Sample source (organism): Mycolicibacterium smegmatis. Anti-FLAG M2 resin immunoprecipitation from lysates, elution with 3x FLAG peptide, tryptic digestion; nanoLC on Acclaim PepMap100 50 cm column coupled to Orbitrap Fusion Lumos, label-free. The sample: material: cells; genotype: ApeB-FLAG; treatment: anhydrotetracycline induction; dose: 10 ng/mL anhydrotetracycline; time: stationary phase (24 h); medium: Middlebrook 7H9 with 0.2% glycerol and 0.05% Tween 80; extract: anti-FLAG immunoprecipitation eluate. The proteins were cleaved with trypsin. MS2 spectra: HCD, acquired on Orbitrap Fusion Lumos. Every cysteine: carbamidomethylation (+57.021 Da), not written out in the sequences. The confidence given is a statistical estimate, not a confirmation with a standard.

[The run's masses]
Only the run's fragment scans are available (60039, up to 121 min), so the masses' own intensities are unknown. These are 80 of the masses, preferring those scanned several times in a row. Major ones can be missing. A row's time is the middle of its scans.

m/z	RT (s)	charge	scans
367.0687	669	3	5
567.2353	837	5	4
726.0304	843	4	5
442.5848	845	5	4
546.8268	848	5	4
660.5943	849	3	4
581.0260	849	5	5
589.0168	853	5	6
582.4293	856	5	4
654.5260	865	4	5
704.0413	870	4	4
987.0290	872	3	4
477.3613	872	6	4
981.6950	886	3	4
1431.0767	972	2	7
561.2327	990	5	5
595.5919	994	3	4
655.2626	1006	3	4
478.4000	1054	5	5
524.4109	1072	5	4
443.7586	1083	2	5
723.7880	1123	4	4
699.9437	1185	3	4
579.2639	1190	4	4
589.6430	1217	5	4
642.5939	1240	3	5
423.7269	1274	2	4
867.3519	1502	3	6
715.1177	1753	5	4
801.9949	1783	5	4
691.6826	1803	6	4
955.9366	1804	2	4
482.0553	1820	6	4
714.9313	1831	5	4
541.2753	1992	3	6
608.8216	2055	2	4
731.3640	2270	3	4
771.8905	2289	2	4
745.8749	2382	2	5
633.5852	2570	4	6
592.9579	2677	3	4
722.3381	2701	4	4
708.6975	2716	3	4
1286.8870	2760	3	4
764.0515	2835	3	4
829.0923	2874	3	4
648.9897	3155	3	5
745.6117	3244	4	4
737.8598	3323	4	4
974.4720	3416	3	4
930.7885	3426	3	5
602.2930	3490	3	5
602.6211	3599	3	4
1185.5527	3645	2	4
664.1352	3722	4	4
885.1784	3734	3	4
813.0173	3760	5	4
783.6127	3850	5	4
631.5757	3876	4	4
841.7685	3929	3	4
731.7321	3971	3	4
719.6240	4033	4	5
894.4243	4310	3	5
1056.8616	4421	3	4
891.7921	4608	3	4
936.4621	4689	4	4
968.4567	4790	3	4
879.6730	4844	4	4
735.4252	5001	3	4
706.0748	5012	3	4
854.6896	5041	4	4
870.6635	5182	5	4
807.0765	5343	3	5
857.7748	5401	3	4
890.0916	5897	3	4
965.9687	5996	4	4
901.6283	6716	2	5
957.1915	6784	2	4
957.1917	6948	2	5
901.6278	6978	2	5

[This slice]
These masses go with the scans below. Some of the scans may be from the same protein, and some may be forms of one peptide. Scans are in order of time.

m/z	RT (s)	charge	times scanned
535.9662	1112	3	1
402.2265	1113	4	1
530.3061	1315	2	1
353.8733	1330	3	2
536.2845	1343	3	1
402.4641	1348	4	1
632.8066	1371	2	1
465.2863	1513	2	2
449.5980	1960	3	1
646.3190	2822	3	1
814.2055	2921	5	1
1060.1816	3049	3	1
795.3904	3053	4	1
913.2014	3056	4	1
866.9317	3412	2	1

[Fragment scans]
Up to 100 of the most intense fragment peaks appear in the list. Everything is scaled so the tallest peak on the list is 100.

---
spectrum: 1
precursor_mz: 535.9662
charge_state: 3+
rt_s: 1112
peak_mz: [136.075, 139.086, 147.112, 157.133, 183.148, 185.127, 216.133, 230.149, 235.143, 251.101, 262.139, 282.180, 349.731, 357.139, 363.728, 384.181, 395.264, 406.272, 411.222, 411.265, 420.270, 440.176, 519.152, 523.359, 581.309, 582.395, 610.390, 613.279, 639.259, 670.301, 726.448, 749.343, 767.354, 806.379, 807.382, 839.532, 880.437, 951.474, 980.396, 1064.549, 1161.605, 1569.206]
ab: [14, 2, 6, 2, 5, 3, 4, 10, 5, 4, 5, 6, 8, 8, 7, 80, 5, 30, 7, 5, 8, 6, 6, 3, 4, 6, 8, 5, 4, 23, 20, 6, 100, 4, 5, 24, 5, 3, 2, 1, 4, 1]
Peak labels:
147.112	y(1)+
411.222	y(3)+
613.279	y(5)+
670.301	y(6)+
767.354	y(7)+
384.181	y(7)++
880.437	y(8)+
951.474	y(9)+
1064.549	y(10)+
1161.605	y(11)+
581.309	y(11)++
230.149	b(2)+
726.448	b(7)+
363.728	b(7)++
839.532	b(8)+
420.270	b(8)++
749.343	y(7)-H2O+
411.265	b(8)-H2O++
157.133	LA-CO internal
185.127	LA internal
216.133	KS internal
282.180	PLA internal
357.139	PGSD internal
395.264	PLAL internal
136.075	imm Y
Suggested sequence: TKSKPLALPGSDTYK - 0.99
Source protein: Pyruvate dehydrogenase E1 component (aceE, A0R0B0)

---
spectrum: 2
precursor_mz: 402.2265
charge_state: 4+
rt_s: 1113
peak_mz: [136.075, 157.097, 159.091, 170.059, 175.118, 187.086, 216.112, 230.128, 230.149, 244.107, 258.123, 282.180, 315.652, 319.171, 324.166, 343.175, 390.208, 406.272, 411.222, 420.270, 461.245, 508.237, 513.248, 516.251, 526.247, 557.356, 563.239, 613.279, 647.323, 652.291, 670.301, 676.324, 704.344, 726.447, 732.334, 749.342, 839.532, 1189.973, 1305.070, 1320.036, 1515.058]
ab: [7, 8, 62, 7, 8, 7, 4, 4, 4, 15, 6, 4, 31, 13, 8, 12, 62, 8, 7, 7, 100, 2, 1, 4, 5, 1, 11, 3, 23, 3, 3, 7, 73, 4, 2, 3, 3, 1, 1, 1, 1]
The same neutral mass as scan 1, in a different charge state and at about the same time. Shared peaks include that scan's b(2)+, b(7)+, b(8)+, b(8)++, y(3)+, y(5)+ and y(6)+.
Peak labels:
411.222	y(3)+
526.247	y(4)+
613.279	y(5)+
670.301	y(6)+
230.149	b(2)+
726.447	b(7)+
839.532	b(8)+
420.270	b(8)++
508.237	y(4)-H2O+
652.291	y(6)-H2O+
749.342	y(7)-H2O+
136.075	imm Y
Suggested sequence: TKSKPLALPGSDTYK - 0.90
Source protein: Pyruvate dehydrogenase E1 component (aceE, A0R0B0)
Looks chimeric with: VGWAASGR [z=2] - b(2)+ 157.097, y(1)+ 175.118, y(3)+ 319.171, b(3)+ 343.175, y(4)+ 390.208, y(5)+ 461.245, y(6)+ 647.323, y(7)+ 704.344

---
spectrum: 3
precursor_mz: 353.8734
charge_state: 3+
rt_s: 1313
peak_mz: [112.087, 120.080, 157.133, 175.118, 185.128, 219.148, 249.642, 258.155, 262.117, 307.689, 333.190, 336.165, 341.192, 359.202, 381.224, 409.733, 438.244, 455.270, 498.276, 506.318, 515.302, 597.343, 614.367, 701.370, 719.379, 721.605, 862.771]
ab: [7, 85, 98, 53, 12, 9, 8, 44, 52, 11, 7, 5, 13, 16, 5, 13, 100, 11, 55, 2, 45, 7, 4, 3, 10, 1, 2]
Peak labels:
175.118	y(1)+
515.302	y(4)+
258.155	y(4)++
614.367	y(5)+
307.689	y(5)++
381.224	y(6)++
409.733	y(7)++
438.244	y(8)++
185.128	b(2)+
498.276	y(4)-NH3+
249.642	y(4)-NH3++
597.343	y(5)-NH3+
157.133	a(2)+
262.117	GGF internal
341.192	PSR internal
112.087	imm R-NH3
120.080	imm F
Suggested sequence: ALGGFVPSRR - 0.99
Source protein: Pyruvate dehydrogenase E1 component (aceE, A0R0B0)

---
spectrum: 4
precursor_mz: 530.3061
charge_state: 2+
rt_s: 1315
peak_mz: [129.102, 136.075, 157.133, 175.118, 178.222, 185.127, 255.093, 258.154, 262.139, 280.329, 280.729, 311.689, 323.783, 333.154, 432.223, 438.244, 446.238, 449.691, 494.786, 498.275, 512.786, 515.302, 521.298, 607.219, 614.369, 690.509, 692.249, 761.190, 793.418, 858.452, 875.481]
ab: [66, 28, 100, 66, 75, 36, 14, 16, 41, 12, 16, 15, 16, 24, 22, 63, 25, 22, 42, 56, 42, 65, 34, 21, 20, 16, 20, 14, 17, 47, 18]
Same neutral mass as scan 3, in a different charge state and at about the same time. Recurring here: scan 3's b(2)+, y(1)+, y(4)+, y(5)+ and y(8)++.
Peak labels:
175.118	y(1)+
515.302	y(4)+
614.369	y(5)+
875.481	y(8)+
438.244	y(8)++
494.786	y(9)++
185.127	b(2)+
446.238	b(5)+
498.275	y(4)-NH3+
858.452	y(8)-NH3+
157.133	a(2)+
521.298	prec-H2O++
Suggested sequence: ALGGFVPSRR - 0.99
Source protein: Pyruvate dehydrogenase E1 component (aceE, A0R0B0)

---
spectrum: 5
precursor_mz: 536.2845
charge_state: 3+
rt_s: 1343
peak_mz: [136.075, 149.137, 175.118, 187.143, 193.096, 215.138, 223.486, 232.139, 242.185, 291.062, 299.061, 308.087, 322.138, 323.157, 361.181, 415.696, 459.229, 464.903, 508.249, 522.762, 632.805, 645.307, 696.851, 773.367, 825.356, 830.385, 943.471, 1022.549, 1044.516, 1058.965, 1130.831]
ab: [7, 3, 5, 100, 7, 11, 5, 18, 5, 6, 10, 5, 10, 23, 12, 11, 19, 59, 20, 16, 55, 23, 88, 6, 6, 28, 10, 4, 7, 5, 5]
Peak labels:
175.118	y(1)+
232.139	y(2)+
361.181	y(3)+
508.249	y(4)+
645.307	y(5)+
323.157	y(5)++
773.367	y(6)+
830.385	y(7)+
415.696	y(7)++
943.471	y(8)+
1044.516	y(9)+
522.762	y(9)++
632.805	y(11)++
696.851	y(12)++
464.903	y(12)+++
215.138	b(2)+
187.143	a(2)+
242.185	IK internal
322.138	GYT internal
136.075	imm Y
Suggested sequence: TIKGYTLGQHFEGR - 0.99
Source protein: Pyruvate dehydrogenase E1 component (aceE, A0R0B0)

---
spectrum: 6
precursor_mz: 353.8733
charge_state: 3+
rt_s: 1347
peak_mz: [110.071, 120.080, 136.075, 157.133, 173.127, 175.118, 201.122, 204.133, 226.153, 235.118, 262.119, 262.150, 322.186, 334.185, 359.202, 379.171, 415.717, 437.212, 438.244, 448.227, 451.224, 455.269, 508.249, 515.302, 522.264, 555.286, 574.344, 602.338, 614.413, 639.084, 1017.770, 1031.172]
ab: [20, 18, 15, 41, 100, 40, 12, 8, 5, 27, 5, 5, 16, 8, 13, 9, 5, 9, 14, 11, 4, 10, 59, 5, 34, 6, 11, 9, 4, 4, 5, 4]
Peak labels:
175.118	y(1)+
262.150	y(2)+
359.202	y(3)+
455.269	b(5)+
602.338	b(6)+
438.244	b(5)-NH3+
574.344	a(6)+
262.119	GGF internal
120.080	imm F
Suggested sequence: RALGGFVPSR - 0.90
Source protein: Pyruvate dehydrogenase E1 component (aceE, A0R0B0)

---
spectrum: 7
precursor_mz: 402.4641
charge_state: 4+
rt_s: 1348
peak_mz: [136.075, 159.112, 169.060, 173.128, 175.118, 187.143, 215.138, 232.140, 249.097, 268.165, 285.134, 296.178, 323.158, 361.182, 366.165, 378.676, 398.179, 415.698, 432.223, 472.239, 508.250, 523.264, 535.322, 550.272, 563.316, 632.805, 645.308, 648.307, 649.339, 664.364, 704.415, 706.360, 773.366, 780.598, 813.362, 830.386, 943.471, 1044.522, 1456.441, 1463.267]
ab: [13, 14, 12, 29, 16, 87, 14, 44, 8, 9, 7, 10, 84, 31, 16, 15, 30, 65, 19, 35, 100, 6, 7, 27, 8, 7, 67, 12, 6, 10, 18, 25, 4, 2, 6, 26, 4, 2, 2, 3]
The same neutral mass as scan 5, in a different charge state and at about the same time. Shared peaks include scan 5's y(5)+, y(5)++, y(6)+, y(7)+, y(7)++, y(8)+, y(9)+ and y(11)++.
Peak labels:
175.118	y(1)+
232.140	y(2)+
361.182	y(3)+
508.250	y(4)+
645.308	y(5)+
323.158	y(5)++
773.366	y(6)+
830.386	y(7)+
415.698	y(7)++
943.471	y(8)+
472.239	y(8)++
1044.522	y(9)+
632.805	y(11)++
215.138	b(2)+
563.316	b(5)+
664.364	b(6)+
378.676	y(6)-NH3++
813.362	y(7)-NH3+
187.143	a(2)+
535.322	a(5)+
285.134	HF internal
136.075	imm Y
Suggested sequence: TIKGYTLGQHFEGR - 0.99
Source protein: Pyruvate dehydrogenase E1 component (aceE, A0R0B0)

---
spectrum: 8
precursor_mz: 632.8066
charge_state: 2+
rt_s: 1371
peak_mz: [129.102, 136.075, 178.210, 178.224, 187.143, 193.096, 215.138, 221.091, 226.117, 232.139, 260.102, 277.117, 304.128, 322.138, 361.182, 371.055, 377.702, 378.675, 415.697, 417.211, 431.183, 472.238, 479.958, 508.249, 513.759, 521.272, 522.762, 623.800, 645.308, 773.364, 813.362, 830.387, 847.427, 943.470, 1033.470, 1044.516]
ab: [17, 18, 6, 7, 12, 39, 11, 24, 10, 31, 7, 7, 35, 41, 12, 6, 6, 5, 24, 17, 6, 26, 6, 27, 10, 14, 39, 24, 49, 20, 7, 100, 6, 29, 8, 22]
Compared with scan 7, this peptide measures about 342.23 Da lighter. Shared peaks include scan 7's y(4)+, y(5)+, y(6)+, y(7)+, y(7)++, y(8)+, y(8)++ and y(9)+. Moved by the same mass: that scan's b(5)+ to 221.091 (b(2)+ here), b(6)+ to 322.138 (b(3)+ here).
Peak labels:
232.139	y(2)+
361.182	y(3)+
508.249	y(4)+
645.308	y(5)+
773.364	y(6)+
830.387	y(7)+
415.697	y(7)++
943.470	y(8)+
472.238	y(8)++
1044.516	y(9)+
522.762	y(9)++
221.091	b(2)+
322.138	b(3)+
1033.470	b(9)+
378.675	y(6)-NH3++
813.362	y(7)-NH3+
513.759	y(9)-H2O++
304.128	b(3)-H2O+
417.211	b(4)-H2O+
193.096	a(2)+
623.800	prec-H2O++
187.143	TL-CO internal
215.138	TL internal
277.117	FE internal
136.075	imm Y
Suggested sequence: GYTLGQHFEGR - 0.99
Source protein: Pyruvate dehydrogenase E1 component (aceE, A0R0B0)

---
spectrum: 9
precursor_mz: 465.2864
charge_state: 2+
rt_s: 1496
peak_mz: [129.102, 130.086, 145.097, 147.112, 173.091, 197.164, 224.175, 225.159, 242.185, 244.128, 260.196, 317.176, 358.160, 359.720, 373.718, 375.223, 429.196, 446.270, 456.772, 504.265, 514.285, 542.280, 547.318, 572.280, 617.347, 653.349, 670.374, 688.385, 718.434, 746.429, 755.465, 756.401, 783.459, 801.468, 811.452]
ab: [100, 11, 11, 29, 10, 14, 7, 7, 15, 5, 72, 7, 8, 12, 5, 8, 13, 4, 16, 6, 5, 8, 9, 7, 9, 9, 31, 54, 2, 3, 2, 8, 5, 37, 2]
Peak labels:
147.112	y(1)+
260.196	y(2)+
375.223	y(3)+
504.265	y(4)+
617.347	y(5)+
688.385	y(6)+
801.468	y(7)+
242.185	b(2)+
670.374	b(6)+
783.459	b(7)+
129.102	y(1)-H2O+
130.086	y(1)-NH3+
224.175	b(2)-H2O+
225.159	b(2)-NH3+
653.349	b(6)-NH3+
755.465	a(7)+
456.772	prec-NH3++
358.160	LED internal
429.196	ALED internal
Suggested sequence: KLALEDLK - 0.99
Source protein: Pyruvate dehydrogenase E1 component (aceE, A0R0B0)

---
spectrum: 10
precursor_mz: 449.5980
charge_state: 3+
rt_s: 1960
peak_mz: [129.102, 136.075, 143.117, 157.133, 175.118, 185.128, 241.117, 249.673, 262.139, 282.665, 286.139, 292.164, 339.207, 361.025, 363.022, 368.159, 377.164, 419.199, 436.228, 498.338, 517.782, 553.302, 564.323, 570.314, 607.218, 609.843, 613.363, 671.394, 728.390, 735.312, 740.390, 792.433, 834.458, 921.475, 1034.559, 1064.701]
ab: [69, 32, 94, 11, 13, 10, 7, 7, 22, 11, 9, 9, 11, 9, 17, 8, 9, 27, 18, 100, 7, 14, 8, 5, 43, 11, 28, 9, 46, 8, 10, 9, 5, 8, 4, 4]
Against scan 9, this peptide measures about 417.21 Da heavier. Shifted by that mass: that scan's y(1)+ to 564.323 (y(4)+ here), y(3)+ to 792.433 (y(6)+ here), y(4)+ to 921.475 (y(7)+ here), y(5)+ to 1034.559 (y(8)+ here).
Peak labels:
175.118	y(1)+
436.228	y(3)+
564.323	y(4)+
282.665	y(4)++
339.207	y(5)++
792.433	y(6)+
921.475	y(7)+
1034.559	y(8)+
517.782	y(8)++
553.302	y(9)++
609.843	y(10)++
419.199	y(3)-NH3+
Suggested sequence: KLALEDLKNFR - 0.99
Source protein: Pyruvate dehydrogenase E1 component (aceE, A0R0B0)

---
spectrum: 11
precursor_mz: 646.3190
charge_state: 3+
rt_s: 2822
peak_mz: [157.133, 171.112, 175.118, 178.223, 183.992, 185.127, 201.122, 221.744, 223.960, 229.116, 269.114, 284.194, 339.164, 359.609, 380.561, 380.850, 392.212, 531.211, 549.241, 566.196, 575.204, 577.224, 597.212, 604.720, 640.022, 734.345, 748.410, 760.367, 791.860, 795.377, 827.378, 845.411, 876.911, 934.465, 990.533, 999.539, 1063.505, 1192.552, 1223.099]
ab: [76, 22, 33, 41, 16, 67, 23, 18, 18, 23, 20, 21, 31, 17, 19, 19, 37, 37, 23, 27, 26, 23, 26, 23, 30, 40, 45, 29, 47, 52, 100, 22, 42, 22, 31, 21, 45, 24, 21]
Peak labels:
175.118	y(1)+
748.410	y(5)+
990.533	y(7)+
734.345	y(11)++
791.860	y(12)++
827.378	y(13)++
876.911	y(14)++
185.127	b(2)+
284.194	b(3)+
795.377	y(13)-CH4SO++
157.133	a(2)+
Suggested sequence: ALVADM(ox)SDQEIW(diox)NLKR - 0.40
Source protein: Pyruvate dehydrogenase E1 component (aceE, A0R0B0), if the peptide is right

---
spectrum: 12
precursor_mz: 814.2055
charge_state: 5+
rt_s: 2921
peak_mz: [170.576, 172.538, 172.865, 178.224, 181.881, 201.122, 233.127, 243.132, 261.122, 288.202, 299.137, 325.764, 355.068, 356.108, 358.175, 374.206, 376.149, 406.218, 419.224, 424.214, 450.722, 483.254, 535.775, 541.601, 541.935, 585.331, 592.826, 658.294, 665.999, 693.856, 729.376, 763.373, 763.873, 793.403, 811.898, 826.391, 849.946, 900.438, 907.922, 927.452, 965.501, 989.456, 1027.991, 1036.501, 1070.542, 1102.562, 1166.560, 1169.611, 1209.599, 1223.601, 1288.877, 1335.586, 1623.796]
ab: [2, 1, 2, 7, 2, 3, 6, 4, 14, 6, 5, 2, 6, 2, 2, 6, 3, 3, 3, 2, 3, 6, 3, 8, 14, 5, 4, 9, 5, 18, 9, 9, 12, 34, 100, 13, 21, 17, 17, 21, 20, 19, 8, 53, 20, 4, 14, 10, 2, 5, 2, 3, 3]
Peak labels:
288.202	y(2)+
585.331	y(5)+
406.218	y(7)++
965.501	y(9)+
483.254	y(9)++
1102.562	y(10)+
763.373	y(13)++
811.898	y(14)++
541.601	y(14)+++
665.999	y(17)+++
592.826	b(10)++
693.856	b(12)++
729.376	b(13)++
793.403	b(14)++
849.946	b(15)++
1036.501	b(18)++
1166.560	b(20)++
358.175	b(6)-H2O++
1027.991	b(18)-NH3++
201.122	VT internal
233.127	PY-CO internal
243.132	LE internal
261.122	PY internal
374.206	PYL internal
376.149	DPY internal
658.294	PPYYH internal
541.935	y(14)+++ isotope
763.873	y(13)++ isotope
Suggested sequence: NFRDVTRVPVSDAQLEEDPYLPPYYHPGPEAPEIR - 0.90
Source protein: Pyruvate dehydrogenase E1 component (aceE, A0R0B0)

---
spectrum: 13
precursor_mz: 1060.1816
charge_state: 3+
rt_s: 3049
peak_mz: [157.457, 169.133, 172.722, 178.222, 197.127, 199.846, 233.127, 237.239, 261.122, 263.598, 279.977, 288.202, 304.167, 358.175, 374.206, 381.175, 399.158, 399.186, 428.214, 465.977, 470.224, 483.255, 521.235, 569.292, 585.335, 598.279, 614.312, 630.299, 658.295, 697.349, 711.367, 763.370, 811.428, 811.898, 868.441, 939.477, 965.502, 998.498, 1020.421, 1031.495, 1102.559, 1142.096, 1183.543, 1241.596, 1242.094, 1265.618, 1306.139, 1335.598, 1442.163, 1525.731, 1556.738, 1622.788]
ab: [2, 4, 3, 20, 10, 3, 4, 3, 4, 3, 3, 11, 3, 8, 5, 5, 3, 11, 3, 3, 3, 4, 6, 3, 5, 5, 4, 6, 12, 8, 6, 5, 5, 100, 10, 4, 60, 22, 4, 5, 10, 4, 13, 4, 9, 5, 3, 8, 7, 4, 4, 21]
Relative to scan 12, the neutral mass is about 888.47 Da lighter. The peaks in common include that scan's y(2)+, y(5)+, y(9)+, y(9)++, y(10)+, y(13)++ and y(14)++.
Peak labels:
288.202	y(2)+
585.335	y(5)+
811.428	y(7)+
868.441	y(8)+
965.502	y(9)+
483.255	y(9)++
1102.559	y(10)+
1265.618	y(11)+
1525.731	y(13)+
763.370	y(13)++
1622.788	y(14)+
811.898	y(14)++
998.498	y(17)++
1241.596	y(21)++
1442.163	y(25)++
197.127	b(2)+
569.292	b(6)+
697.349	b(7)+
939.477	b(9)+
1183.543	b(11)+
1556.738	b(14)+
169.133	a(2)+
233.127	PY-CO internal
261.122	PY internal
358.175	PPY internal
374.206	PYL internal
381.175	PGPE internal
399.186	PVSD internal
428.214	DAQL internal
470.224	PVSDA internal
521.235	PPYY internal
598.279	PVSDAQ internal
658.295	PPYYH internal
1242.094	y(21)++ isotope
Suggested sequence: VPVSDAQLEEDPYLPPYYHPGPEAPEIR - 0.99
Source protein: Pyruvate dehydrogenase E1 component (aceE, A0R0B0)

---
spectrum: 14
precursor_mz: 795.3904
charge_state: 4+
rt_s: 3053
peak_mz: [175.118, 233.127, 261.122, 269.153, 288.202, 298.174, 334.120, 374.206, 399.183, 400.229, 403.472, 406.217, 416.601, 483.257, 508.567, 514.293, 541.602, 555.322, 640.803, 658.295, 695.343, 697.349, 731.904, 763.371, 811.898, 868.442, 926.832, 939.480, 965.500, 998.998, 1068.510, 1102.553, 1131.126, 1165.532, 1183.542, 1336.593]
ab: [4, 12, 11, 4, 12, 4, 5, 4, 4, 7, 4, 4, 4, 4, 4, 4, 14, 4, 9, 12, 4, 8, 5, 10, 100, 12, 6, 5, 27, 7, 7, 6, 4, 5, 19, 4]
The same neutral mass as scan 13, at another charge and at about the same time. Shared peaks include scan 13's b(11)+, y(2)+, y(8)+, y(9)+, y(9)++, y(10)+, y(13)++ and y(14)++.
Peak labels:
175.118	y(1)+
288.202	y(2)+
514.293	y(4)+
406.217	y(7)++
868.442	y(8)+
965.500	y(9)+
483.257	y(9)++
1102.553	y(10)+
763.371	y(13)++
811.898	y(14)++
541.602	y(14)+++
697.349	b(7)+
939.480	b(9)+
1068.510	b(10)+
1183.542	b(11)+
1165.532	b(11)-H2O+
233.127	PY-CO internal
261.122	PY internal
374.206	PYL internal
399.183	PVSD internal
658.295	PPYYH internal
Suggested sequence: VPVSDAQLEEDPYLPPYYHPGPEAPEIR - 0.90
Source protein: Pyruvate dehydrogenase E1 component (aceE, A0R0B0)

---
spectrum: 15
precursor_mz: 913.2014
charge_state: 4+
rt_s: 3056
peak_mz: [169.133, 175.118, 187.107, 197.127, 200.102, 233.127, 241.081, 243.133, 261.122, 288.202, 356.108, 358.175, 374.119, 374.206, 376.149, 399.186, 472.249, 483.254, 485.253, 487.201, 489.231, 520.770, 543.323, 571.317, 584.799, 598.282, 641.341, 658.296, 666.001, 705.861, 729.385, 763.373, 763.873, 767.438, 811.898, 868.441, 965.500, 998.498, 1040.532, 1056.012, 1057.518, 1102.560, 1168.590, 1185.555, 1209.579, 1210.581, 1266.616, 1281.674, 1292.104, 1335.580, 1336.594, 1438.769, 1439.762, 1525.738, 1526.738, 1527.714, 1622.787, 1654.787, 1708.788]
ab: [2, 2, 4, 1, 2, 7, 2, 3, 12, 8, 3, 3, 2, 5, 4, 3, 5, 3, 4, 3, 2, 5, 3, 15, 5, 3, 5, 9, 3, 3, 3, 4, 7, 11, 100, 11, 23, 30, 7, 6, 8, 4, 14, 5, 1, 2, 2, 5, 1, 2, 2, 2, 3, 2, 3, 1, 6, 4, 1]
Against scan 12, this peptide measures about 417.21 Da lighter. Recurring here: that scan's y(2)+, y(9)+, y(9)++, y(10)+, y(13)++, y(14)++ and y(17)+++. Shifted by that mass, divided by the ion's charge: scan 12's b(12)++ to 485.253 (b(9)++ here), b(13)++ to 520.770 (b(10)++ here), b(14)++ to 584.799 (b(11)++ here), b(15)++ to 641.341 (b(12)++ here).
Peak labels:
175.118	y(1)+
288.202	y(2)+
868.441	y(8)+
965.500	y(9)+
483.254	y(9)++
1102.560	y(10)+
1525.738	y(13)+
763.373	y(13)++
1622.787	y(14)+
811.898	y(14)++
998.498	y(17)++
666.001	y(17)+++
1056.012	y(18)++
472.249	b(4)+
571.317	b(5)+
767.438	b(7)+
485.253	b(9)++
1040.532	b(10)+
520.770	b(10)++
1168.590	b(11)+
584.799	b(11)++
1281.674	b(12)+
641.341	b(12)++
705.861	b(13)++
1654.787	b(15)+
187.107	a(2)+
543.323	a(5)+
169.133	VP-CO internal
197.127	VP internal
200.102	AQ internal
233.127	PY-CO internal
243.133	LE internal
261.122	PY internal
356.108	EED-H2O internal
358.175	PPY internal
374.119	EED internal
374.206	PYL internal
376.149	DPY internal
399.186	PVSD internal
487.201	LEED internal
489.231	DPYL internal
598.282	PVSDAQ internal
658.296	PPYYH internal
763.873	y(13)++ isotope
1526.738	y(13)+ isotope
Suggested sequence: DVTRVPVSDAQLEEDPYLPPYYHPGPEAPEIR - 0.99
Source protein: Pyruvate dehydrogenase E1 component (aceE, A0R0B0)

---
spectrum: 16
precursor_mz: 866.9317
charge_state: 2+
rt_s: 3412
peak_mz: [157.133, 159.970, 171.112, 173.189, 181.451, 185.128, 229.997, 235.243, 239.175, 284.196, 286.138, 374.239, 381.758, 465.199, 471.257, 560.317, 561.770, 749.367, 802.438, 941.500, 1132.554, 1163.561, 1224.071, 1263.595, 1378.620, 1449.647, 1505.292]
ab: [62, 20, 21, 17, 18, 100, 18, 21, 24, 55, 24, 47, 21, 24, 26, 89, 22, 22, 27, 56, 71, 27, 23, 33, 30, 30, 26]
Peak labels:
374.239	y(3)+
560.317	y(4)+
802.438	y(6)+
1132.554	y(9)+
1263.595	y(10)+
1378.620	y(11)+
1449.647	y(12)+
185.128	b(2)+
284.196	b(3)+
157.133	a(2)+
171.112	VA internal
286.138	VAD internal
Suggested sequence: ALVADMSDQEIWNLK - 0.99
Source protein: Pyruvate dehydrogenase E1 component (aceE, A0R0B0)

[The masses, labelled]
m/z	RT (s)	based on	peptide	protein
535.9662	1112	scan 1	TKSKPLALPGSDTYK	aceE
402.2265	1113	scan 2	TKSKPLALPGSDTYK	aceE
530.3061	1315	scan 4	ALGGFVPSRR	aceE
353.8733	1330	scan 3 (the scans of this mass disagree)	ALGGFVPSRR	aceE
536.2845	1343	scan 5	TIKGYTLGQHFEGR	aceE
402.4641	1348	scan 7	TIKGYTLGQHFEGR	aceE
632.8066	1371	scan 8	GYTLGQHFEGR	aceE
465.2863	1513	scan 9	KLALEDLK	aceE
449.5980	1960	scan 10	KLALEDLKNFR	aceE
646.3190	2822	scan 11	ALVADM(ox)SDQEIW(diox)NLKR (only a guess)	aceE, if the peptide is right
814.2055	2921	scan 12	NFRDVTRVPVSDAQLEEDPYLPPYYHPGPEAPEIR	aceE
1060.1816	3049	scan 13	VPVSDAQLEEDPYLPPYYHPGPEAPEIR	aceE
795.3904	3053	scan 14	VPVSDAQLEEDPYLPPYYHPGPEAPEIR	aceE
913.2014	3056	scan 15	DVTRVPVSDAQLEEDPYLPPYYHPGPEAPEIR	aceE
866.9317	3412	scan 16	ALVADMSDQEIWNLK	aceE

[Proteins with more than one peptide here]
- Scans 1, 2, 3, 4, 5, 6, 7, 8, 9, 10, 12, 13, 14, 15 and 16: 11 peptides of Pyruvate dehydrogenase E1 component (aceE, A0R0B0). These scans cover residues 376-390, 420-433, 441-483 and 490-515 of its 929 residues. Scan 11 may belong here too.